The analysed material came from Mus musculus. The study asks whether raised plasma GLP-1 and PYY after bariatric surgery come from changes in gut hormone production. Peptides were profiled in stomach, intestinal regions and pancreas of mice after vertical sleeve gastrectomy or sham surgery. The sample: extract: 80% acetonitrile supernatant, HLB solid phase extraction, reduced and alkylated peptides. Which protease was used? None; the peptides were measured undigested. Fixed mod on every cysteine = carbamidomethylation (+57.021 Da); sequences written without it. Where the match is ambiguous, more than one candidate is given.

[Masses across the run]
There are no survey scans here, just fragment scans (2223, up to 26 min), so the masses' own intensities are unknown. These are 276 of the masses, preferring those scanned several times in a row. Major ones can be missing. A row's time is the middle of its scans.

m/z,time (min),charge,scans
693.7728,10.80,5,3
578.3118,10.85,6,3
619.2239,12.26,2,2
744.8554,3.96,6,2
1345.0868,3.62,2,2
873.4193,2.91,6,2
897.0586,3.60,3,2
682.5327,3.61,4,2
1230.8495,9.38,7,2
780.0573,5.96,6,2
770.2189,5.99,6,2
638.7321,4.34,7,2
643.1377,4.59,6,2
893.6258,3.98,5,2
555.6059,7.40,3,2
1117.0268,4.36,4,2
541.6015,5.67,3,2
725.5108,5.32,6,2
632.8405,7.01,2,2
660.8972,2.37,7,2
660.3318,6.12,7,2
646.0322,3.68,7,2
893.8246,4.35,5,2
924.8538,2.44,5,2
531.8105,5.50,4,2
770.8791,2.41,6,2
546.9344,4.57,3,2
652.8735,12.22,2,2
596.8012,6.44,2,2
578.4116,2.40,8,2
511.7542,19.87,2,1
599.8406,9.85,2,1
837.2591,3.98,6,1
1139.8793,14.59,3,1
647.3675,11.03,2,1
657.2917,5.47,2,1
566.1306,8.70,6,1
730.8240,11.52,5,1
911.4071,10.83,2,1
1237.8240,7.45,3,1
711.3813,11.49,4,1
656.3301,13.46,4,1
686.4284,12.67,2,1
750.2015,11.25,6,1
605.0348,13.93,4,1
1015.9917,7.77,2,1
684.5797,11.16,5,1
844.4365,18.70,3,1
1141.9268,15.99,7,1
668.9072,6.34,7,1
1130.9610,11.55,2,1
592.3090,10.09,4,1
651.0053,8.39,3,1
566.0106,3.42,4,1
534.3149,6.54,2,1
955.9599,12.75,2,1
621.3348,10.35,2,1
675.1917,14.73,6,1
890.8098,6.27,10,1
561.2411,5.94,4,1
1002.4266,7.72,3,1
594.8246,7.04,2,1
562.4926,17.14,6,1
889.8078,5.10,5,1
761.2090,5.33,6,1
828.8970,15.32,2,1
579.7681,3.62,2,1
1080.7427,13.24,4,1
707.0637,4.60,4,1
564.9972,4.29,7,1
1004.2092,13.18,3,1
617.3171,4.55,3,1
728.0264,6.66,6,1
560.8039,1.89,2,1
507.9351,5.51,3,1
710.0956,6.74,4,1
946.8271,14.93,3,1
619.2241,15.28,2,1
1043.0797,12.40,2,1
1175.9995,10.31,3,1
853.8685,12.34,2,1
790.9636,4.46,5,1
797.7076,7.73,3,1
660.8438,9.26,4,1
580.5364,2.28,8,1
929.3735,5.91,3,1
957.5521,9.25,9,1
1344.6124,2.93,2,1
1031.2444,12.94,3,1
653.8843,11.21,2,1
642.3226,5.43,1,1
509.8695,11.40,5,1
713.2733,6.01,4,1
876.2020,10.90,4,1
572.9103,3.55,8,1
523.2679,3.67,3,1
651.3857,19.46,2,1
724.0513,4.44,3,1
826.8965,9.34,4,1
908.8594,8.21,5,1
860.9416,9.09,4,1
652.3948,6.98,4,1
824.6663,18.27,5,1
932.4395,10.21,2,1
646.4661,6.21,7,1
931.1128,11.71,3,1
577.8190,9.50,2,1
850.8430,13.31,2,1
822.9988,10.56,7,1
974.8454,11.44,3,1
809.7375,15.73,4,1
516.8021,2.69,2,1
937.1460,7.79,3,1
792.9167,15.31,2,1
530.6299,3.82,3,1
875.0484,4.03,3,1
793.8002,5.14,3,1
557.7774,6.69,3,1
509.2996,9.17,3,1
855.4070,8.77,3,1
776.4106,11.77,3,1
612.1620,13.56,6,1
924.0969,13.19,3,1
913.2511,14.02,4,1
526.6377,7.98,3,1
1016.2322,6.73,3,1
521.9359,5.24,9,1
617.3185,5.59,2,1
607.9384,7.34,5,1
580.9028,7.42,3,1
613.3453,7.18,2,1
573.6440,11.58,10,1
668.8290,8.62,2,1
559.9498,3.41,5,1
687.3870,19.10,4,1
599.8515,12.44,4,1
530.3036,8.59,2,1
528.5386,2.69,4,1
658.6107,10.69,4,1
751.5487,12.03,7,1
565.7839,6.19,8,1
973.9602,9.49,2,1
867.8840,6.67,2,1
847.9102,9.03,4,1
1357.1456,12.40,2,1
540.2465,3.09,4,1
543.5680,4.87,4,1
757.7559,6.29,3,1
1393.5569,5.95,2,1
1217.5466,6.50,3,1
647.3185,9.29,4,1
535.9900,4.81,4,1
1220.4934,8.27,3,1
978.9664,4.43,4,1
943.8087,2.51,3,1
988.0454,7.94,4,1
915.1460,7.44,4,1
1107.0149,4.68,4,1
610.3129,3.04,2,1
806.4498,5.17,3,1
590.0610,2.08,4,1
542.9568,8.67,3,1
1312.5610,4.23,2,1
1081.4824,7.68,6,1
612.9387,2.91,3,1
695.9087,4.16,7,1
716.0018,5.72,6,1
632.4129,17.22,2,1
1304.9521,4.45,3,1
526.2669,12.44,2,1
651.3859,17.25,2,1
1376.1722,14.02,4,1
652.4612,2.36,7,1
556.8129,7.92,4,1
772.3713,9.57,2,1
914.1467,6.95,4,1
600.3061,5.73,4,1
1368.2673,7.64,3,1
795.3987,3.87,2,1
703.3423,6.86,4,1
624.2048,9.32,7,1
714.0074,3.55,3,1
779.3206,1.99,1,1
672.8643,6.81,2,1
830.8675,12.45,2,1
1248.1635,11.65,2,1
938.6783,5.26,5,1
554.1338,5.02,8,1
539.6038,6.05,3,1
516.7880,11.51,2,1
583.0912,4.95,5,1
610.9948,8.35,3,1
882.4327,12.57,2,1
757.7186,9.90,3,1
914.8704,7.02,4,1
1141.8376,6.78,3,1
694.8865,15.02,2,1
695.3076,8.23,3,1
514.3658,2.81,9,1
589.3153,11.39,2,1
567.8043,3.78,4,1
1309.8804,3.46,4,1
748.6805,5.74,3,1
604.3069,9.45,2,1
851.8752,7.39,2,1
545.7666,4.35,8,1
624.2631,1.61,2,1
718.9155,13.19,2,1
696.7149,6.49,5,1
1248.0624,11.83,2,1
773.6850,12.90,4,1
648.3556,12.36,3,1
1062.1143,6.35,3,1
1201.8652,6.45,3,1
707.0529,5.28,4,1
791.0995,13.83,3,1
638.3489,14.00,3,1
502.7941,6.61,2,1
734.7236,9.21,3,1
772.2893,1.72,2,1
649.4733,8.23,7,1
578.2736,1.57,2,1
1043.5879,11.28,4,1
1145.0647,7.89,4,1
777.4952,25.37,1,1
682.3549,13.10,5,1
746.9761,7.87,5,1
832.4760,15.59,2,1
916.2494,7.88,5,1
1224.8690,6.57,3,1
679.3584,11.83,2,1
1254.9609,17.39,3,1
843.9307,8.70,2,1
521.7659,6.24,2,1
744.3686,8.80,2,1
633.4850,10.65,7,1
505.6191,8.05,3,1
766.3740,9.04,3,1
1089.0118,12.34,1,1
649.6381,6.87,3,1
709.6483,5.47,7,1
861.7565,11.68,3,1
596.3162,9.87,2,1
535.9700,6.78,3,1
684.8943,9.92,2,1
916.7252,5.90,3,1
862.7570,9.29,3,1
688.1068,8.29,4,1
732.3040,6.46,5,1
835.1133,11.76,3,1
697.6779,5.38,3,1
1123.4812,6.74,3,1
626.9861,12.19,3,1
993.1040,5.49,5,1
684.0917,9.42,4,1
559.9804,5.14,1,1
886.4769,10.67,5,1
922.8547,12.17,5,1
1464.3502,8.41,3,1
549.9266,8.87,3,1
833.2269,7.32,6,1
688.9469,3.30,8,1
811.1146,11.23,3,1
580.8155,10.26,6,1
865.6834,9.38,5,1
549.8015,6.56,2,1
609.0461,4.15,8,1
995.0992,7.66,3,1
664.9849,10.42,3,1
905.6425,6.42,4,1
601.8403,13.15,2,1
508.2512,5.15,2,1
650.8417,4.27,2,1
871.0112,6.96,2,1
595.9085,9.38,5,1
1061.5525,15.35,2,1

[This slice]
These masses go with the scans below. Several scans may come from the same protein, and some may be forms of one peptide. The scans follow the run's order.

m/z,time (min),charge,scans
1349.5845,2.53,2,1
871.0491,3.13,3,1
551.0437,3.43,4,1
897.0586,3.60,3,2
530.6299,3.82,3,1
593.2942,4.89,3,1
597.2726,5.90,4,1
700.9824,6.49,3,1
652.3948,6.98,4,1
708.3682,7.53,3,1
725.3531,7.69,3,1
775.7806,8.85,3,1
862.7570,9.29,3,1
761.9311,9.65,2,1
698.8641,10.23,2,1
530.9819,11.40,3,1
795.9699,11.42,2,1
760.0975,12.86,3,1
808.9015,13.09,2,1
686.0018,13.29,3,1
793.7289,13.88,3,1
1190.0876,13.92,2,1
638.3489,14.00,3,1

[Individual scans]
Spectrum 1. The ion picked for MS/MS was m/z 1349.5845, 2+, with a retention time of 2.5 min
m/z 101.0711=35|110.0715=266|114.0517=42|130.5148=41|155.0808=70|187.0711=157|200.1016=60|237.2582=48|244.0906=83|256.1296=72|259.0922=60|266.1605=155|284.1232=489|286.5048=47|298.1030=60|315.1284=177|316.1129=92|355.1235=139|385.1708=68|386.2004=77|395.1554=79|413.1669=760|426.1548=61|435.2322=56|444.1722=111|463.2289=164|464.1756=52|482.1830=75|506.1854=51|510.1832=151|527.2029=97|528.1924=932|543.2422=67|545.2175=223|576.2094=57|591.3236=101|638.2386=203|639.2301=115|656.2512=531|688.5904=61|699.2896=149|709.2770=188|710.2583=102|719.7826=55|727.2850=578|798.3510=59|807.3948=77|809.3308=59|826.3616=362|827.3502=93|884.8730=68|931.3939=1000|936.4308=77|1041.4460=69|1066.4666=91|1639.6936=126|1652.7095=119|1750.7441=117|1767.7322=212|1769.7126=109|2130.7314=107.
Assigned peaks: {"101.0711": "immonium Q", "110.0715": "immonium H", "284.1232": "internal PGE", "298.1030": "internal GEE-H2O", "315.1284": "internal DQA", "316.1129": "internal GEE", "386.2004": "y4-H2O", "413.1669": "internal PGEE", "435.2322": "a4", "444.1722": "internal EDQA", "463.2289": "b4", "528.1924": "internal PGEED", "591.3236": "b5", "656.2512": "internal PGEEDQ", "807.3948": "b7", "931.3939": "y9", "936.4308": "b8", "1041.4460": "y10-H2O", "1639.6936": "b14", "1750.7441": "b15-NH3", "1767.7322": "b15"}
Proposed sequence: DPIHKTDEETNTEEQPGEEDQAVS
Probability correct: 0.90
Protein: Alpha-defensin 5 (Defa5, P28312)

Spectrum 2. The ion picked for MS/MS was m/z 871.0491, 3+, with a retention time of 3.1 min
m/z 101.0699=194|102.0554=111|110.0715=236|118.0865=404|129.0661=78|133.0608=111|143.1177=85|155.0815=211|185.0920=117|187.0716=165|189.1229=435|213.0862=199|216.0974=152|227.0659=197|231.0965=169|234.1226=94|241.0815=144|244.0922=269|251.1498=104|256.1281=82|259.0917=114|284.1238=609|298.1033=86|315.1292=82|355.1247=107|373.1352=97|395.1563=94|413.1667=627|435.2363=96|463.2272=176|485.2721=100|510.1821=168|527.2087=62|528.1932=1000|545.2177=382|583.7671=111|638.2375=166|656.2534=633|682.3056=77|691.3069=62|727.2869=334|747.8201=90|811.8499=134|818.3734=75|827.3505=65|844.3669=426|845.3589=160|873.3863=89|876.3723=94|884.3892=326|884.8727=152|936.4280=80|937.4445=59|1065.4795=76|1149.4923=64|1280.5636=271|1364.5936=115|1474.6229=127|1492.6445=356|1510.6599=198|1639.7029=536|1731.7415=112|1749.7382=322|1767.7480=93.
Against scan 1, the neutral mass is about 87.03 Da lighter. The peaks in common include scan 1's b4, b8, b14 and b15. Moved by the same mass: that scan's y9 to 844.3669 (y8 here).
Assigned peaks: {"101.0699": "immonium Q", "102.0554": "immonium E", "110.0715": "immonium H", "118.0865": "y1", "185.0920": "a2", "189.1229": "y2", "213.0862": "b2", "284.1238": "internal PGE", "315.1292": "internal DQA", "355.1247": "internal EDQ-H2O", "373.1352": "internal EDQ", "413.1667": "internal PGEE", "435.2363": "a4", "463.2272": "b4", "528.1932": "internal PGEED", "583.7671": "b10^2", "656.2534": "internal PGEEDQ", "682.3056": "b12-H2O^2", "691.3069": "b12^2", "811.8499": "b14-NH3^2", "827.3505": "y8-NH3", "844.3669": "y8", "884.3892": "b15^2", "936.4280": "b8", "1065.4795": "b9", "1149.4923": "b10-NH3", "1280.5636": "b11", "1364.5936": "b12-NH3", "1492.6445": "b13-H2O", "1510.6599": "b13", "1639.7029": "b14", "1749.7382": "b15-H2O", "1767.7480": "b15"}
Proposed sequence: DPIHKTDEETNTEEQPGEEDQAV
Probability correct: 0.99
Protein: Alpha-defensin 5 (Defa5, P28312)

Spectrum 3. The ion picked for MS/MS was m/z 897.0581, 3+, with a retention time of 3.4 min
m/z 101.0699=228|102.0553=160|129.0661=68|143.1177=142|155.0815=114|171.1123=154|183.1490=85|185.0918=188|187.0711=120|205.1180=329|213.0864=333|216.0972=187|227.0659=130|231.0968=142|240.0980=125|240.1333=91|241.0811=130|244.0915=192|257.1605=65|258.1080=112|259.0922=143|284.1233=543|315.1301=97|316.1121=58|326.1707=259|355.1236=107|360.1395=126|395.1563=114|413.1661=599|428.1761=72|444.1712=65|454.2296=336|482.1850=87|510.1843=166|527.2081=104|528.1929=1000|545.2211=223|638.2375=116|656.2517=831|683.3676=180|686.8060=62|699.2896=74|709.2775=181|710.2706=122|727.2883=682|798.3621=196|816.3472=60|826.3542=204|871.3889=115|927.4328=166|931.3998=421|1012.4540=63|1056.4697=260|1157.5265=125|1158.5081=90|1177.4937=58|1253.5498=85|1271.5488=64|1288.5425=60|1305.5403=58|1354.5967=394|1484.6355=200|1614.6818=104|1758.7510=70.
Assigned peaks: {"101.0699": "immonium Q", "102.0553": "immonium E", "185.0918": "a2", "205.1180": "y2", "213.0864": "b2", "284.1233": "internal PGE", "315.1301": "internal DQA", "316.1121": "internal GEE", "326.1707": "b3", "360.1395": "internal EET", "413.1661": "internal PGEE", "444.1712": "internal EDQA", "454.2296": "b4", "528.1929": "internal PGEED", "656.2517": "internal PGEEDQ", "683.3676": "b6", "686.8060": "b12^2", "816.3472": "y8-H2O", "871.3889": "b15-NH3^2", "927.4328": "b8", "931.3998": "y9", "1012.4540": "b18-H2O^2", "1056.4697": "b9", "1157.5265": "b10", "1253.5498": "b11-H2O", "1354.5967": "b12-H2O", "1484.6355": "b13-NH3", "1758.7510": "b15"}
Proposed sequence: DPIQKTDEETNTEEQPGEEDQAVS
Probability correct: 0.90
Protein: Defensin, alpha, 34 (Defa34, D3Z0J0)

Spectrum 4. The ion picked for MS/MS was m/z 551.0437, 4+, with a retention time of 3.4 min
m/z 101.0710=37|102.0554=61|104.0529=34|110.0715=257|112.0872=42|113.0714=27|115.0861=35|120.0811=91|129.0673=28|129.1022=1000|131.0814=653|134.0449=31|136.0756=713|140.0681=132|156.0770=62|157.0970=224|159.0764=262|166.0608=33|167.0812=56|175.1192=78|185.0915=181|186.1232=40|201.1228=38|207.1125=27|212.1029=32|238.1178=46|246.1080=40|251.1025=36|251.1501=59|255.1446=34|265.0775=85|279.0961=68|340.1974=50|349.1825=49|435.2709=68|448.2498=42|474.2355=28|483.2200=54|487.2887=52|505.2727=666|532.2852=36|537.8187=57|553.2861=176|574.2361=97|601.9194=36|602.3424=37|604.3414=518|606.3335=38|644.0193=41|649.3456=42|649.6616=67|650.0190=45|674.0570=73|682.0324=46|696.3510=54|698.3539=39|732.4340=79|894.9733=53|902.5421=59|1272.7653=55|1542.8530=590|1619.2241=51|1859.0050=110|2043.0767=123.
Assigned peaks: {"101.0710": "internal AG-CO", "102.0554": "immonium E", "112.0872": "immonium R-NH3", "129.0673": "internal AG", "129.1022": "internal VG-CO", "131.0814": "a2", "157.0970": "internal VG", "159.0764": "b2", "167.0812": "internal PS-H2O", "175.1192": "y1", "185.0915": "internal PS", "212.1029": "internal PN", "238.1178": "b3-H2O", "246.1080": "internal SAS", "340.1974": "internal PNK", "349.1825": "y3", "448.2498": "y4", "483.2200": "b6-H2O", "487.2887": "y10^2", "505.2727": "y5", "537.8187": "y11^2", "602.3424": "y12^2", "604.3414": "y6", "649.3456": "y20^3", "732.4340": "y7", "902.5421": "y9", "1542.8530": "y15", "1859.0050": "y19", "2043.0767": "y21"}
Proposed sequence: SAPSASGTPNKETAGLKVGVSSR
Probability correct: 0.99
Protein: Caldesmon 1 (Cald1, E9QA15)

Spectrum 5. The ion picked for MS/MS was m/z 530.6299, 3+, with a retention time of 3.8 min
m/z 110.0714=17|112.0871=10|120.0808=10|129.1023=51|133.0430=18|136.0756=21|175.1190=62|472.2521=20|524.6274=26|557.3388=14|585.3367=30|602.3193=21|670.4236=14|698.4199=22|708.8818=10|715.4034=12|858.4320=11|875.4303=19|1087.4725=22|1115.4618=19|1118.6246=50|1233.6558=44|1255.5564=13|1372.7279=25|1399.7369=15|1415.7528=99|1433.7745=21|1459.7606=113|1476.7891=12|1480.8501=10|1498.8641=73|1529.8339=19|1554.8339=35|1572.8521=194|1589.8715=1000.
Assigned peaks: {"112.0871": "immonium R-NH3", "133.0430": "immonium C(cam)", "175.1190": "y1", "472.2521": "b4", "524.6274": "prec-H2O^3", "557.3388": "a5", "585.3367": "b5", "602.3193": "y4-NH3", "670.4236": "a6", "698.4199": "b6", "715.4034": "y5-NH3", "875.4303": "y6-NH3", "1118.6246": "y8", "1233.6558": "y9", "1372.7279": "y10-NH3", "1415.7528": "b11", "1459.7606": "y11-NH3", "1476.7891": "y11", "1589.8715": "prec"}
Proposed sequence: LSRDLICLCRKR
Probability correct: 0.99
Protein: Alpha-defensin 22 (Defa22, Q8C1N8)

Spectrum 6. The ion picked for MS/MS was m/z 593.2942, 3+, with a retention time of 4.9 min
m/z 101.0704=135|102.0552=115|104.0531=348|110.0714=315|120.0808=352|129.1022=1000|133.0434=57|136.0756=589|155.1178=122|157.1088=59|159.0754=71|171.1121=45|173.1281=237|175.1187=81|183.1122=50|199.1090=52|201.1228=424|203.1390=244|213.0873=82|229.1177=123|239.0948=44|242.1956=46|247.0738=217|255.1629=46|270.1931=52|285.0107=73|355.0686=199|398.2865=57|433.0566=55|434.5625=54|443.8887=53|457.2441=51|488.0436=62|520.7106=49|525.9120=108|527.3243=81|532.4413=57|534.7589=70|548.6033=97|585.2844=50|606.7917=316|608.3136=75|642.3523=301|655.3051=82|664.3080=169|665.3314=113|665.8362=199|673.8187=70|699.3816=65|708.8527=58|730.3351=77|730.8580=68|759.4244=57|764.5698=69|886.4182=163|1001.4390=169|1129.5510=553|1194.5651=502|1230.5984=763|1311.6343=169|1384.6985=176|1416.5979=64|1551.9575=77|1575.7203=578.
Assigned peaks: {"102.0552": "immonium E", "104.0531": "immonium M", "203.1390": "y2", "242.1956": "a2", "255.1629": "b4-H2O^2", "270.1931": "b2", "398.2865": "b3", "527.3243": "b4", "606.7917": "b10-H2O^2", "642.3523": "b5", "665.3314": "b11^2", "730.8580": "b12^2", "886.4182": "b7", "1001.4390": "b8", "1129.5510": "b9", "1230.5984": "b10", "1311.6343": "b11-H2O", "1575.7203": "b13"}
Proposed sequence: RIKEDEDDKTVMDLA
Probability correct: 0.99
Protein: Endoplasmin (Hsp90b1, P08113)

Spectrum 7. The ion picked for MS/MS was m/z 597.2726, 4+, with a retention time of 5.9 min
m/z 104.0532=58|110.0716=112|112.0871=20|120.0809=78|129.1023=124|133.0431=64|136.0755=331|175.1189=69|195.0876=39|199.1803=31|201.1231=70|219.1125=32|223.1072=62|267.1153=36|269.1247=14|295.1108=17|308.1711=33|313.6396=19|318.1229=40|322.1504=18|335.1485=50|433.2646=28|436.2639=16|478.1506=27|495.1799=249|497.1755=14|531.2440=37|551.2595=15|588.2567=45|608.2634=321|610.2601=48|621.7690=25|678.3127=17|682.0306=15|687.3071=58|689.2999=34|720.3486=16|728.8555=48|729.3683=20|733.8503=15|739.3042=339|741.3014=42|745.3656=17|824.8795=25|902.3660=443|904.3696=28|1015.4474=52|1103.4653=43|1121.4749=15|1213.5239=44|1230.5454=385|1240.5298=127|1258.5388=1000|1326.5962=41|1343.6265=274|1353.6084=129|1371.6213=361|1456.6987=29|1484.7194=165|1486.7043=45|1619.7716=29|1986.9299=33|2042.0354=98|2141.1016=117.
Assigned peaks: {"104.0532": "immonium M", "110.0716": "immonium H", "112.0871": "immonium R-NH3", "133.0431": "immonium C(cam)", "136.0755": "immonium Y", "175.1189": "y1", "195.0876": "internal GH", "267.1153": "internal YM-CO", "269.1247": "b2-NH3", "295.1108": "internal YM", "308.1711": "internal GHL", "318.1229": "y2-NH3", "335.1485": "y2", "436.2639": "internal KGHL", "478.1506": "y3-NH3", "495.1799": "y3", "588.2567": "b5", "608.2634": "y4", "689.2999": "b6", "733.8503": "b13-H2O^2", "739.3042": "y5", "902.3660": "y6", "1015.4474": "y7", "1103.4653": "b10-H2O", "1121.4749": "b10", "1230.5454": "a11", "1240.5298": "b11-H2O", "1258.5388": "b11", "1343.6265": "a12", "1353.6084": "b12-H2O", "1371.6213": "b12", "1484.7194": "b13"}
Proposed sequence: ERMNGTCSKGHLLYMLCCR
Probability correct: 0.99
Protein: Alpha-defensin 24 (Defa24, Q5G865)

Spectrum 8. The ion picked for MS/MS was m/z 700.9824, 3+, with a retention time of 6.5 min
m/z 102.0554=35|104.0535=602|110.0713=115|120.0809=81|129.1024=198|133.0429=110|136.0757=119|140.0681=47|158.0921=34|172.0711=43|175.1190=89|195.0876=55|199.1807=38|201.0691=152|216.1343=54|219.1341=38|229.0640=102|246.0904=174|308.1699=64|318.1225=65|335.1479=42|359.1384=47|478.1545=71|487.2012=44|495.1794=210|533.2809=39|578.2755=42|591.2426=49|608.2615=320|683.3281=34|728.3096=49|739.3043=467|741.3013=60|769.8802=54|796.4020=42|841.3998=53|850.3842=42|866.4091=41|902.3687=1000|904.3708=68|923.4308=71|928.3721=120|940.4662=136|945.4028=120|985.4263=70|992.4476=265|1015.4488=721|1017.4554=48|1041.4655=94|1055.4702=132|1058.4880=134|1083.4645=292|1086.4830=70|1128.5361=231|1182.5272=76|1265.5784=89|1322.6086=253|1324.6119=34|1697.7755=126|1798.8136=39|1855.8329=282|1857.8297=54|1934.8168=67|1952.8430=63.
Compared with scan 7, the neutral mass is about 285.14 Da lighter. Shared peaks include scan 7's y1, y2, y3, y4, y5, y6 and y7. Moved by the same mass: scan 7's b12 to 1086.4830 (b10 here).
Assigned peaks: {"104.0535": "immonium M", "110.0713": "immonium H", "133.0429": "immonium C(cam)", "136.0757": "immonium Y", "158.0921": "y1-NH3", "172.0711": "internal NG", "175.1190": "y1", "195.0876": "internal GH", "216.1343": "internal SK", "229.0640": "b2-NH3", "246.0904": "b2", "308.1699": "internal GHL", "318.1225": "y2-NH3", "335.1479": "y2", "478.1545": "y3-NH3", "487.2012": "b9^2", "495.1794": "y3", "591.2426": "y4-NH3", "608.2615": "y4", "739.3043": "y5", "902.3687": "y6", "1015.4488": "y7", "1058.4880": "a10", "1086.4830": "b10", "1128.5361": "y8", "1182.5272": "b11-NH3", "1265.5784": "y9", "1322.6086": "y10", "1697.7755": "y13", "1798.8136": "y14", "1855.8329": "y15", "1952.8430": "y16-NH3"}
Proposed sequence: MNGTCSKGHLLYMLCCR
Probability correct: 0.99
Protein: Alpha-defensin 24 (Defa24, Q5G865)

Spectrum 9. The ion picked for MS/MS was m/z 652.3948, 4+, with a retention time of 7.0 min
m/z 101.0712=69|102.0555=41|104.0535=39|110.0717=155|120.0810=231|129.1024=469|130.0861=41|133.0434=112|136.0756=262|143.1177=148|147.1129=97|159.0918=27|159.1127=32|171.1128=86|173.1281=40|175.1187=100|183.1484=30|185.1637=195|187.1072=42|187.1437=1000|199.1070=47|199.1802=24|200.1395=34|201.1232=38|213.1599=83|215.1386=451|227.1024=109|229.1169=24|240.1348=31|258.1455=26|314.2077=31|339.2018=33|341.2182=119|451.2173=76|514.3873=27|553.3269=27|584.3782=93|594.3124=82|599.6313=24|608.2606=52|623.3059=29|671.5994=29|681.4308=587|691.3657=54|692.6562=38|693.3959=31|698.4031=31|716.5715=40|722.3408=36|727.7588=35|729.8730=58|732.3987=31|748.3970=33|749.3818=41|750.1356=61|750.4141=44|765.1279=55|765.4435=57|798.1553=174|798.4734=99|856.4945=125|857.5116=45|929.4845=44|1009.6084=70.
Assigned peaks: {"101.0712": "immonium Q", "102.0555": "immonium E", "129.1024": "y1-H2O", "130.0861": "y1-NH3", "143.1177": "internal GL-CO", "147.1129": "y1", "159.1127": "y3^2", "171.1128": "internal GL", "173.1281": "internal SL-CO", "185.1637": "internal LV-CO", "187.1437": "a2", "200.1395": "internal KA", "201.1232": "internal SL", "213.1599": "internal LV", "215.1386": "b2", "240.1348": "internal KE-H2O", "258.1455": "internal KE", "314.2077": "b3", "339.2018": "internal PGLA", "341.2182": "y7^2", "584.3782": "y6", "681.4308": "y7", "765.1279": "y21^3", "798.1553": "y22^3", "1009.6084": "y10"}
Proposed sequence: TLVITDKEKAEKLKQSLPPGLAVK
Probability correct: 0.90
Protein: Large ribosomal subunit protein eL38 (Rpl38, Q9JJI8)

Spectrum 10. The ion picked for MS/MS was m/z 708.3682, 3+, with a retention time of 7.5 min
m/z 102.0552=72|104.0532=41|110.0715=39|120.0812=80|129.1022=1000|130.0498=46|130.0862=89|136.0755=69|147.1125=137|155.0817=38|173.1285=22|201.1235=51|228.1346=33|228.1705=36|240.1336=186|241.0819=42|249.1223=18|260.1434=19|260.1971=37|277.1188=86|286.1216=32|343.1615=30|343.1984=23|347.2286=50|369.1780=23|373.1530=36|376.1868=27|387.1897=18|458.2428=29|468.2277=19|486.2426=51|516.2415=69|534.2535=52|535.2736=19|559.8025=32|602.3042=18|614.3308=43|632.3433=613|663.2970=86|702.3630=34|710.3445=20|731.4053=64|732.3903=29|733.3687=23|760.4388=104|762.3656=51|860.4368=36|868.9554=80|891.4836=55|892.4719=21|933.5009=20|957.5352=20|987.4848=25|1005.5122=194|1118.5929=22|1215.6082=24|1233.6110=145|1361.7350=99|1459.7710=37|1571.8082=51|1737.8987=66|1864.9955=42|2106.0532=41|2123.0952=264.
Assigned peaks: {"102.0552": "a1", "104.0532": "immonium M", "120.0812": "immonium F", "129.1022": "y1-H2O", "130.0498": "b1", "130.0862": "y1-NH3", "147.1125": "y1", "155.0817": "internal PG", "173.1285": "internal SL-CO", "201.1235": "internal SL", "228.1346": "internal LN", "228.1705": "internal VK", "241.0819": "b2-H2O", "249.1223": "internal FE-CO", "260.1434": "internal MK", "260.1971": "y2", "277.1188": "internal FE", "286.1216": "internal PGM", "343.1615": "internal DLN", "343.1984": "internal VKD", "347.2286": "y3", "369.1780": "b3-H2O", "373.1530": "internal PGMS", "376.1868": "internal FEV", "387.1897": "b3", "516.2415": "b4-H2O", "534.2535": "b4", "559.8025": "y10^2", "614.3308": "y6-H2O", "632.3433": "y6", "663.2970": "b5", "702.3630": "prec-H2O^3", "760.4388": "y7", "762.3656": "b6", "860.4368": "y15-NH3^2", "868.9554": "y15^2", "891.4836": "y8", "987.4848": "b8-H2O", "1005.5122": "y9", "1361.7350": "y12", "1864.9955": "y16", "2123.0952": "prec"}
Proposed sequence: [Acetyl]-SEKFEVKDLNMKPGMSLK
Probability correct: 0.99
Protein: Galectin-2 (Lgals2, Q9CQW5)

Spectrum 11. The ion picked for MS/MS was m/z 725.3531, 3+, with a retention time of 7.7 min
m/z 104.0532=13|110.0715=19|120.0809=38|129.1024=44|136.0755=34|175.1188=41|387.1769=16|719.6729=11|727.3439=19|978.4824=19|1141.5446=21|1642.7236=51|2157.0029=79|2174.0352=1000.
Assigned peaks: {"120.0809": "immonium F", "136.0755": "immonium Y", "175.1188": "y1", "387.1769": "b6^2", "719.6729": "prec-NH3^3", "978.4824": "y9", "1141.5446": "y10", "1642.7236": "b14", "2174.0352": "prec"}
Proposed sequence: RCNRGELFYGTCAGPFLR
Probability correct: 0.90
Protein: Alpha-defensin 22 (Defa22, Q8C1N8) (or a close relative)

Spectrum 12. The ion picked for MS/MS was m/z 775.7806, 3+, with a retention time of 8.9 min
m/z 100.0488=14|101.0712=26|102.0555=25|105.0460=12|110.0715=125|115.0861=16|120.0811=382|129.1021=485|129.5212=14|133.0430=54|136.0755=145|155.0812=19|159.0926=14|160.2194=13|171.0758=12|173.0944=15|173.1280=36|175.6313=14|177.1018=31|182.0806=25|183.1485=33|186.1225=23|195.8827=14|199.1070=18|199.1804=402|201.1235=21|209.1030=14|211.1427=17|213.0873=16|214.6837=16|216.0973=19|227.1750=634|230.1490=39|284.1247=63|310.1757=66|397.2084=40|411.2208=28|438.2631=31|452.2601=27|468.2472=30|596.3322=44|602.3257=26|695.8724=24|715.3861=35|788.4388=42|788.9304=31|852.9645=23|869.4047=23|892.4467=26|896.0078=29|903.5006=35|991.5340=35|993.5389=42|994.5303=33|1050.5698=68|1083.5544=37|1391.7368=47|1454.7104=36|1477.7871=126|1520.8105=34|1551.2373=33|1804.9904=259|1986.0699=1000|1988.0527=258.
Assigned peaks: {"102.0555": "immonium E", "110.0715": "immonium H", "136.0755": "immonium Y", "155.0812": "internal PG", "173.1280": "internal VT-CO", "182.0806": "y1", "183.1485": "internal LP-CO", "199.1804": "a2", "201.1235": "internal VT", "209.1030": "internal HA", "211.1427": "internal LP", "227.1750": "b2", "230.1490": "internal TK", "284.1247": "internal PGE", "310.1757": "y2", "397.2084": "internal LPGE", "411.2208": "y3", "468.2472": "internal PGELA", "695.8724": "y13^2", "993.5389": "y19^2", "1083.5544": "y10", "1986.0699": "y19"}
Proposed sequence: LLLPGELAKHAVSEGTKAVTKY
Probability correct: 0.90
Protein: Histone H2B type 1-C/E/G (H2bc4, Q6ZWY9) (or a close relative)

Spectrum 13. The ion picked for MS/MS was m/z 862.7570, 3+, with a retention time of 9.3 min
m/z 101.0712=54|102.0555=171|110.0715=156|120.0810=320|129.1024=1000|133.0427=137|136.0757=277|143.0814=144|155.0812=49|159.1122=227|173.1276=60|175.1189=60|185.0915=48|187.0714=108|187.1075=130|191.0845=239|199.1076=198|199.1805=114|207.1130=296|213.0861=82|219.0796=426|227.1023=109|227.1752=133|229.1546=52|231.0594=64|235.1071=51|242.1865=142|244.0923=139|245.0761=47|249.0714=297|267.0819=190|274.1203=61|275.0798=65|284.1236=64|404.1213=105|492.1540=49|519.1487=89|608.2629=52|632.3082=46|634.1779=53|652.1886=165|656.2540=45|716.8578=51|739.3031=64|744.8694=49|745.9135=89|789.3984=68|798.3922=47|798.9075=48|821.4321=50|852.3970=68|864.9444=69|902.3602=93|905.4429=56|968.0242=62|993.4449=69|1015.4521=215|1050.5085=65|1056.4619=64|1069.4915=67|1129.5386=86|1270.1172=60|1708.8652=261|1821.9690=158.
Assigned peaks: {"102.0555": "immonium E", "133.0427": "immonium C(cam)", "136.0757": "immonium Y", "191.0845": "a2", "219.0796": "b2", "231.0594": "y2-H2O", "244.0923": "internal GGE", "249.0714": "y2", "275.0798": "internal CGG", "404.1213": "internal CGGE", "492.1540": "y5", "632.3082": "b6", "634.1779": "y6-H2O", "652.1886": "y6", "789.3984": "b15-H2O^2", "968.0242": "b18^2", "1708.8652": "b16", "1821.9690": "b17"}
Proposed sequence: SMIKGDTSGDYKKALLLLCGGEDD
Probability correct: 0.90
Protein: Annexin A5 (Anxa5, P48036)

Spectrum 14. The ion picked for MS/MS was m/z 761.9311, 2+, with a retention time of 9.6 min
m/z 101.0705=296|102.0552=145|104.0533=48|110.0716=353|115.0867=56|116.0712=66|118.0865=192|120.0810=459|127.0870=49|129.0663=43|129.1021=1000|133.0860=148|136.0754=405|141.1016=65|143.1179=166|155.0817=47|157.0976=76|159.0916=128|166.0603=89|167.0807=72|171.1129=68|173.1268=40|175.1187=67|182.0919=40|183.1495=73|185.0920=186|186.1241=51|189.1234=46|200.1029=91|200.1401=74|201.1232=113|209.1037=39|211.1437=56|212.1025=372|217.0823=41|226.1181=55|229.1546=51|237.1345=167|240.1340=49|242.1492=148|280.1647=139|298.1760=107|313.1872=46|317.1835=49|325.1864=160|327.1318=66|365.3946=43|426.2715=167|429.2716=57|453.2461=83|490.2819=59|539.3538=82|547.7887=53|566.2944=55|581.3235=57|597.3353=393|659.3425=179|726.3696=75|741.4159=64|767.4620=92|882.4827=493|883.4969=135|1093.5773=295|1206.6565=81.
Assigned peaks: {"101.0705": "immonium Q", "102.0552": "immonium E", "118.0865": "y1", "157.0976": "a2", "167.0807": "b2-H2O", "171.1129": "y2-H2O", "185.0920": "b2", "189.1234": "y2", "280.1647": "b3-H2O", "298.1760": "b3", "313.1872": "internal IQA", "317.1835": "y3", "325.1864": "internal PNI", "327.1318": "internal DPN", "426.2715": "b4", "453.2461": "internal PNIQ", "490.2819": "b9^2", "539.3538": "b5", "767.4620": "b7", "882.4827": "b8", "1093.5773": "b10", "1206.6565": "b11"}
Proposed sequence: SPLKLEVDPNIQAV
Probability correct: 0.99
Protein: Keratin, type II cytoskeletal 8 (Krt8, P11679) (or a close relative)

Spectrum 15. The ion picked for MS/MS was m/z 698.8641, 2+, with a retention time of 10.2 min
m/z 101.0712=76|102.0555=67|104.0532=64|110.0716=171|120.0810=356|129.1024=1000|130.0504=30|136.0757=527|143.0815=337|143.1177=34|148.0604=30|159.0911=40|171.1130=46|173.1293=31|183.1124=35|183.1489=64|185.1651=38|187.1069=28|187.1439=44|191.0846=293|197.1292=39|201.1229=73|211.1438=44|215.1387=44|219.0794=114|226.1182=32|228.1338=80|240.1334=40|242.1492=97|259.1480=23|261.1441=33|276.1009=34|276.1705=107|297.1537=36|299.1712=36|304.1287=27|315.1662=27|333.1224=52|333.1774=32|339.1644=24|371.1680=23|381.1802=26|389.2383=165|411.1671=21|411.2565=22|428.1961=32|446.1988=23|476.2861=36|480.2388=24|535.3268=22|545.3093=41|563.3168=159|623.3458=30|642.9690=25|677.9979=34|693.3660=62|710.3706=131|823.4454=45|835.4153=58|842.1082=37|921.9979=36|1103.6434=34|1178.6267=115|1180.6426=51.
Assigned peaks: {"101.0712": "immonium Q", "102.0555": "immonium E", "104.0532": "immonium M", "120.0810": "immonium F", "130.0504": "y1-H2O", "148.0604": "y1", "191.0846": "a2", "219.0794": "b2", "228.1338": "internal GGL", "261.1441": "y2", "276.1009": "b3", "299.1712": "internal GLQ", "333.1224": "b4", "389.2383": "y3", "428.1961": "b5-H2O", "476.2861": "internal SFKL", "710.3706": "y6"}
Proposed sequence: SMGGLQISSFKLE
Probability correct: 0.99
Protein: Galectin-2 (Lgals2, Q9CQW5)

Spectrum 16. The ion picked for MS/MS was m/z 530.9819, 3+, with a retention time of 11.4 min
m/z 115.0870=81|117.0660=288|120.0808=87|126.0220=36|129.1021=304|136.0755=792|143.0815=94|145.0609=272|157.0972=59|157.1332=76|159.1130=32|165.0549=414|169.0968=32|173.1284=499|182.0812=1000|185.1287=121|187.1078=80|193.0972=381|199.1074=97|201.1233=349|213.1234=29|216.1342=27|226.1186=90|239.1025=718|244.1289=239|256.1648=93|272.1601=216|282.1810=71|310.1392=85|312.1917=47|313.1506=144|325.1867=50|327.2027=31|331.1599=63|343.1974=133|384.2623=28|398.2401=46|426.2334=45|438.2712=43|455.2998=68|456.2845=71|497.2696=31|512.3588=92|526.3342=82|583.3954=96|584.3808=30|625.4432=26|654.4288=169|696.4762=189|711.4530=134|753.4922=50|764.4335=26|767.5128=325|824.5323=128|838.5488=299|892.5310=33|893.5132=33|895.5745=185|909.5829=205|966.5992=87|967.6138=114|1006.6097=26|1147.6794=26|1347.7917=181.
Assigned peaks: {"115.0870": "internal AA-CO", "117.0660": "a2", "129.1021": "internal GV-CO", "136.0755": "immonium Y", "143.0815": "internal AA", "145.0609": "b2", "157.0972": "internal GV", "157.1332": "internal LA-CO", "159.1130": "internal VS-CO", "169.0968": "internal VS-H2O", "173.1284": "internal SL-CO", "182.0812": "y1", "185.1287": "internal LA", "187.1078": "internal VS", "201.1233": "internal SL", "216.1342": "a3", "226.1186": "b3-H2O", "239.1025": "y2", "244.1289": "b3", "256.1648": "internal LAA", "272.1601": "internal SLA", "310.1392": "y3", "313.1506": "b4-H2O", "327.2027": "internal ALAA", "331.1599": "b4", "343.1974": "internal SLAA", "384.2623": "internal AALK", "426.2334": "b5-H2O", "497.2696": "b6-H2O", "764.4335": "y8", "892.5310": "y9", "1147.6794": "y12", "1347.7917": "y14"}
Proposed sequence: SGVSLAALKKALAAAGY
Probability correct: 0.99
Protein: Histone H1.4 (H1-4, P43274) (or a close relative)

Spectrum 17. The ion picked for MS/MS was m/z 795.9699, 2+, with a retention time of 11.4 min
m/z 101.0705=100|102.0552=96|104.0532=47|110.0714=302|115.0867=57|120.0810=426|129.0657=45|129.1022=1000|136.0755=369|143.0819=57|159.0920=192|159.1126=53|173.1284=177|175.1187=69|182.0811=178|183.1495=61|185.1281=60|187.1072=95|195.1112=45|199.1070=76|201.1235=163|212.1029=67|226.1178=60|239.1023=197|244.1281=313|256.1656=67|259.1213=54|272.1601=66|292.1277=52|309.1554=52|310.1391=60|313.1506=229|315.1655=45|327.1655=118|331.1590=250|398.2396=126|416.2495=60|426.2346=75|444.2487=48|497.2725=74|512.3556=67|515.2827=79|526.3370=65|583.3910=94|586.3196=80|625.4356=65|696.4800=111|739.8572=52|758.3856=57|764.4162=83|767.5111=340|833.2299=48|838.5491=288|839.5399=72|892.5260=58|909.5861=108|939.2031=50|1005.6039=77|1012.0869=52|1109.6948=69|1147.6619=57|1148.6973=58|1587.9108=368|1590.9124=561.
The same neutral mass as scan 16, in a different charge state and at about the same time. Recurring here: scan 16's b3, b4, y1, y2, y3, y8, y9 and y12.
Assigned peaks: {"136.0755": "immonium Y", "182.0811": "y1", "226.1178": "b3-H2O", "239.1023": "y2", "244.1281": "b3", "256.1656": "internal LAA", "272.1601": "internal SLA", "292.1277": "y3-H2O", "310.1391": "y3", "313.1506": "b4-H2O", "331.1590": "b4", "416.2495": "a5", "426.2346": "b5-H2O", "444.2487": "b5", "497.2725": "b6-H2O", "515.2827": "b6", "586.3196": "b7", "764.4162": "y8", "892.5260": "y9", "1005.6039": "y10", "1147.6619": "y12", "1590.9124": "prec"}
Proposed sequence: SGVSLAALKKALAAAGY
Probability correct: 0.99
Protein: Histone H1.4 (H1-4, P43274) (or a close relative)

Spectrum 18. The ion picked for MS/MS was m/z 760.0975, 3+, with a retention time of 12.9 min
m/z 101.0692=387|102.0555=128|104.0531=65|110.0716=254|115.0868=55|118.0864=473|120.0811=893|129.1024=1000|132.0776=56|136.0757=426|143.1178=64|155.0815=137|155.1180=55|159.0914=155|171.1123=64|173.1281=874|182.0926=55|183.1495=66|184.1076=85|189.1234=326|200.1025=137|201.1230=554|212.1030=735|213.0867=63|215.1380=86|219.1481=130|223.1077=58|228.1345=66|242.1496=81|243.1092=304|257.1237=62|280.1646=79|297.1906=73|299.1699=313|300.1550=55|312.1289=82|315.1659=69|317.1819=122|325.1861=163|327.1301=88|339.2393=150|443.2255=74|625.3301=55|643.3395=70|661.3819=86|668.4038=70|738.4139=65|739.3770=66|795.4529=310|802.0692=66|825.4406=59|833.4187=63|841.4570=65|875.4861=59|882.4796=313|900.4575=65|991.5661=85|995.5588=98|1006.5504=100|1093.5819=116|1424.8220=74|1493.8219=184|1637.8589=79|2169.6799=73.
Against scan 14, the neutral mass is about 755.42 Da heavier. The peaks in common include that scan's y1, y2 and y3.
Assigned peaks: {"102.0555": "immonium E", "118.0864": "y1", "171.1123": "y2-H2O", "173.1281": "a2", "189.1234": "y2", "201.1230": "b2", "299.1699": "y3-H2O", "300.1550": "y3-NH3", "315.1659": "b3", "317.1819": "y3", "325.1861": "internal PNI", "327.1301": "internal DPN", "339.2393": "internal PLK", "443.2255": "b4", "625.3301": "b6-H2O", "643.3395": "b6", "738.4139": "b7-H2O", "825.4406": "b8-H2O"}
Proposed sequence: TVNQSLLSPLKLEVDPNIQAV
Probability correct: 0.90
Protein: Keratin, type II cytoskeletal 8 (Krt8, P11679) (or a close relative)

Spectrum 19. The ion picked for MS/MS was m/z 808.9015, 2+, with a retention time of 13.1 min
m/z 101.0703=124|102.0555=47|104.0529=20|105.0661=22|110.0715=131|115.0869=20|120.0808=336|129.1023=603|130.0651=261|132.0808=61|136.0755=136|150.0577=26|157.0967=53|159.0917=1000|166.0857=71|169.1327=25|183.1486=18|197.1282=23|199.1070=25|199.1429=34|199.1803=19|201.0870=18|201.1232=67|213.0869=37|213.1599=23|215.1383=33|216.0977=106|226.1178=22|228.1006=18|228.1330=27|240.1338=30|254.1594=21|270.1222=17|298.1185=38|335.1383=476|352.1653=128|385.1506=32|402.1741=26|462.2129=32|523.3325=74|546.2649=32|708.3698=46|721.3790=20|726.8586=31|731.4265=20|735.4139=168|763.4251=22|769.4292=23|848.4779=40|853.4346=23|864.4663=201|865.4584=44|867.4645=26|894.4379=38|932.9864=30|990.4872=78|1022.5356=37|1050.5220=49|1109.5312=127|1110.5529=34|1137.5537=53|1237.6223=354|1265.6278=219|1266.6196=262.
Assigned peaks: {"101.0703": "immonium Q", "102.0555": "immonium E", "120.0808": "immonium F", "129.1023": "a2", "157.0967": "b2", "159.0917": "immonium W", "166.0857": "y1", "169.1327": "internal VP-CO", "197.1282": "internal VP", "213.0869": "internal PD", "216.0977": "internal SQ", "254.1594": "internal PR", "352.1653": "y2", "402.1741": "internal WSQ", "462.2129": "y3-H2O", "523.3325": "b5", "708.3698": "internal PRLPDE", "735.4139": "b7", "864.4663": "b8", "1022.5356": "a9", "1050.5220": "b9", "1137.5537": "b10", "1237.6223": "a11", "1265.6278": "b11"}
Proposed sequence: GVPRLPDEWSQWF
Probability correct: 0.99
Protein: Heat shock protein beta-1 (Hspb1, P14602)

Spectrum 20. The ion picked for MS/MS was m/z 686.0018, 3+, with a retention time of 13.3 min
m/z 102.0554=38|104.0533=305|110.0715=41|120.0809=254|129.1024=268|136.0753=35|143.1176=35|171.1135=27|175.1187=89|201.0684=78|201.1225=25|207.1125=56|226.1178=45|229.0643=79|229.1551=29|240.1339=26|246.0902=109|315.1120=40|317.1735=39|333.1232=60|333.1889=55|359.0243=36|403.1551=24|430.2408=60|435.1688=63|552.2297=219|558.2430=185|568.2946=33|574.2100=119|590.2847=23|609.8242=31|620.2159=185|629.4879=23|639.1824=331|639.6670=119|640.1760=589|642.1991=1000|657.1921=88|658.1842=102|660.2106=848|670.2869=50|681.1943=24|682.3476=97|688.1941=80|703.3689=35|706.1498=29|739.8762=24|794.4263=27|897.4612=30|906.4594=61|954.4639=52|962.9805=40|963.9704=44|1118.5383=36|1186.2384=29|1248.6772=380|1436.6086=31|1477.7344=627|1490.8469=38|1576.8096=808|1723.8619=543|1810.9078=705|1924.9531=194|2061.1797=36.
Assigned peaks: {"102.0554": "immonium E", "104.0533": "immonium M", "120.0809": "immonium F", "175.1187": "y1", "229.0643": "b2-NH3", "246.0902": "b2", "315.1120": "b3-H2O", "333.1232": "b3", "333.1889": "y3", "430.2408": "y8^2", "568.2946": "y10^2", "590.2847": "y6", "682.3476": "y12^2", "703.3689": "y7", "954.4639": "y17-NH3^2", "962.9805": "y17^2", "1248.6772": "y11", "1477.7344": "y13", "1576.8096": "y14", "1723.8619": "y15", "1810.9078": "y16", "1924.9531": "y17"}
Proposed sequence: MNSFVNDIFERIAGEASR
Probability correct: 0.99
Protein: Histone H2B type 1-C/E/G (H2bc4, Q6ZWY9) (or a close relative)

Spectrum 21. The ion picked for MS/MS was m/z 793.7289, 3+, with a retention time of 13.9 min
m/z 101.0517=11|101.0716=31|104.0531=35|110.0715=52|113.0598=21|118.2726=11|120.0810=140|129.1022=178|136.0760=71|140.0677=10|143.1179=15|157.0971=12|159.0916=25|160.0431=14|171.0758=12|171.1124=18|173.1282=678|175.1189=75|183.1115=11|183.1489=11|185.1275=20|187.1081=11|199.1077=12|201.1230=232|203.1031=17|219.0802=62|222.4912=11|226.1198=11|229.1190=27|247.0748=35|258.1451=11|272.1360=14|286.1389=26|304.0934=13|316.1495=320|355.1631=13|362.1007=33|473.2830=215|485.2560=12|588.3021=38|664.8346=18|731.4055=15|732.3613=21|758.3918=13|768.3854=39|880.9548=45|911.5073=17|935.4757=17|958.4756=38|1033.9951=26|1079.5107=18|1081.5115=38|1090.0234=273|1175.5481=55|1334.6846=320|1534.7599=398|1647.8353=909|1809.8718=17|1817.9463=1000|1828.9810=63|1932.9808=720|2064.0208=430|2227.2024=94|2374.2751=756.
Assigned peaks: {"101.0716": "immonium Q", "104.0531": "immonium M", "136.0760": "immonium Y", "143.1179": "internal GI-CO", "171.1124": "internal GI", "173.1282": "a2", "175.1189": "y1", "183.1115": "b2-H2O", "185.1275": "internal IA", "201.1230": "b2", "219.0802": "internal DM-CO", "229.1190": "internal LD", "247.0748": "internal DM", "272.1360": "y2-NH3", "286.1389": "internal DGI", "304.0934": "internal MDG", "316.1495": "b3", "362.1007": "internal DMD", "473.2830": "y4", "588.3021": "y5", "732.3613": "y12^2", "958.4756": "y17-NH3^2", "1079.5107": "y9", "1081.5115": "y19-NH3^2", "1090.0234": "y19^2", "1334.6846": "y11", "1534.7599": "y13", "1647.8353": "y14", "1817.9463": "y16", "1932.9808": "y17", "2064.0208": "y18"}
Proposed sequence: SLDMDGIIAEVRAQYEDIANR
Probability correct: 0.99
Protein: Keratin, type II cytoskeletal 8 (Krt8, P11679) (or a close relative)

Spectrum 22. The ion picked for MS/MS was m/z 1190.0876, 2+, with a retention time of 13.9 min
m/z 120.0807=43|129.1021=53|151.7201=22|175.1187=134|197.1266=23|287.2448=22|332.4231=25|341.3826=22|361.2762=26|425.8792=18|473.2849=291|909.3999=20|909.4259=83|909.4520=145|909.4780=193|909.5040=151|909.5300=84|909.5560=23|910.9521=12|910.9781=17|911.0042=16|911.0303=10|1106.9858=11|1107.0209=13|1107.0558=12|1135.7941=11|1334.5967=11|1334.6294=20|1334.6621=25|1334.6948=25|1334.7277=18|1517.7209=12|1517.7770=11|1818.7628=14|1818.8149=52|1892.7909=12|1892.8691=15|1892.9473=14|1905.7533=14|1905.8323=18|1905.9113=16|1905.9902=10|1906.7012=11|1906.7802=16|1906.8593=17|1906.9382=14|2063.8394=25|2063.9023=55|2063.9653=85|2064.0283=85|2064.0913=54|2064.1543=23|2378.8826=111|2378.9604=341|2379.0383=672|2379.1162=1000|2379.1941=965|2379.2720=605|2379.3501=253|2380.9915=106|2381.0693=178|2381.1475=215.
Same neutral mass as scan 21, at another charge and at about the same time. Recurring here: scan 21's y1, y4, y11 and y18.
Assigned peaks: {"175.1187": "y1", "473.2849": "y4", "909.4780": "y16^2", "1334.6948": "y11", "1517.7209": "y13-NH3", "1906.8593": "b17", "2064.0283": "y18"}
Proposed sequence: SLDMDGIIAEVRAQYEDIANR
Probability correct: 0.90
Protein: Keratin, type II cytoskeletal 8 (Krt8, P11679) (or a close relative)

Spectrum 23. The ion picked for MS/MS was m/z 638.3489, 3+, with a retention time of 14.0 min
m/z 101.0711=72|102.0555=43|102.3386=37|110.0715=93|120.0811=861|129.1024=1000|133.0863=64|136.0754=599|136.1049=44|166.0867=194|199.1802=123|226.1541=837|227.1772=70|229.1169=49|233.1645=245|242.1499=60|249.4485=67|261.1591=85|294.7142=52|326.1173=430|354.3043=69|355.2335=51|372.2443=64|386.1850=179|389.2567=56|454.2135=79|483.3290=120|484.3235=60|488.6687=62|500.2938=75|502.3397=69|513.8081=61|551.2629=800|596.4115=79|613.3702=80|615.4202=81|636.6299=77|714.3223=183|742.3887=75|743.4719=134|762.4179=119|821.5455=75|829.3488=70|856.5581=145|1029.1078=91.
Assigned peaks: {"101.0711": "immonium Q", "120.0811": "immonium F", "136.0754": "immonium Y", "166.0867": "y1", "199.1802": "internal II-CO", "226.1541": "internal PK", "227.1772": "internal II", "229.1169": "internal LD", "233.1645": "a2", "242.1499": "internal IQ", "261.1591": "b2", "326.1173": "y2", "355.2335": "internal IIQ", "372.2443": "b6^2", "386.1850": "internal PKC", "389.2567": "b3", "454.2135": "y3", "483.3290": "internal KIIQ", "484.3235": "b4-H2O", "502.3397": "b4", "551.2629": "y4", "615.4202": "b5", "714.3223": "y5", "743.4719": "b6", "829.3488": "y6", "856.5581": "b7"}
Proposed sequence: FLKIIQLLDDYPKCF
Probability correct: 0.99
Protein: Large ribosomal subunit protein uL10 (Rplp0, P14869)

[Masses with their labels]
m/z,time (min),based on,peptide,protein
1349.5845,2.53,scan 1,DPIHKTDEETNTEEQPGEEDQAVS,Defa5
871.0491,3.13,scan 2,DPIHKTDEETNTEEQPGEEDQAV,Defa5
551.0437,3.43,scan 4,SAPSASGTPNKETAGLKVGVSSR,Cald1
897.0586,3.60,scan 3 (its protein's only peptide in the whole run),DPIQKTDEETNTEEQPGEEDQAVS,Defa34 (rests on one peptide)
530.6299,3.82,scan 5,LSRDLICLCRKR,Defa22
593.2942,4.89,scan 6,RIKEDEDDKTVMDLA,Hsp90b1
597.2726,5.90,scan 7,ERMNGTCSKGHLLYMLCCR,Defa24
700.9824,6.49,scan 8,MNGTCSKGHLLYMLCCR,Defa24
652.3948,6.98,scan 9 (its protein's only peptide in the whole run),TLVITDKEKAEKLKQSLPPGLAVK,Rpl38 (rests on one peptide)
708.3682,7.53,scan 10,[Acetyl]-SEKFEVKDLNMKPGMSLK,Lgals2
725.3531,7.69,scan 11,RCNRGELFYGTCAGPFLR,Defa22 (or a close relative)
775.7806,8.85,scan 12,LLLPGELAKHAVSEGTKAVTKY,H2bc4 (or a close relative)
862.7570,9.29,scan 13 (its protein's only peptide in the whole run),SMIKGDTSGDYKKALLLLCGGEDD,Anxa5 (rests on one peptide)
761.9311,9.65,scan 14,SPLKLEVDPNIQAV,Krt8 (or a close relative)
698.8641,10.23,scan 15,SMGGLQISSFKLE,Lgals2
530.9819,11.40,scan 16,SGVSLAALKKALAAAGY,H1-4 (or a close relative)
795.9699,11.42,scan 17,SGVSLAALKKALAAAGY,H1-4 (or a close relative)
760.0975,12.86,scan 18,TVNQSLLSPLKLEVDPNIQAV,Krt8 (or a close relative)
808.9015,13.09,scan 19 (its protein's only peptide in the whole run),GVPRLPDEWSQWF,Hspb1 (rests on one peptide)
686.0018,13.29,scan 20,MNSFVNDIFERIAGEASR,H2bc4 (or a close relative)
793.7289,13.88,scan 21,SLDMDGIIAEVRAQYEDIANR,Krt8 (or a close relative)
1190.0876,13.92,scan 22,SLDMDGIIAEVRAQYEDIANR,Krt8 (or a close relative)
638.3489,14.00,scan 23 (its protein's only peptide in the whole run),FLKIIQLLDDYPKCF,Rplp0 (rests on one peptide)

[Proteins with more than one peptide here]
- Scans 1 and 2: 2 peptides of Alpha-defensin 5 (Defa5, P28312). These scans cover residues 20-43 of its 93 residues.
- Scans 5 and 11: 2 peptides of Alpha-defensin 22 (Defa22, Q8C1N8). These scans cover residues 58-87 of its 93 residues. 1 of the peptides could also come from a close relative.
- Scans 7 and 8: 2 peptides of Alpha-defensin 24 (Defa24, Q5G865). These scans cover residues 75-93 of its 93 residues.
- Scans 10 and 15: 2 peptides of Galectin-2 (Lgals2, Q9CQW5). These scans cover residues 2-19 and 118-130 of its 130 residues.
- Scans 12 and 20: 2 peptides of Histone H2B type 1-C/E/G (H2bc4, Q6ZWY9). These scans cover residues 63-80 and 101-122 of its 126 residues. Each could also come from a close relative.
- Scans 14, 18, 21 and 22: 3 peptides of Keratin, type II cytoskeletal 8 (Krt8, P11679). These scans cover residues 73-93 and 259-279 of its 490 residues.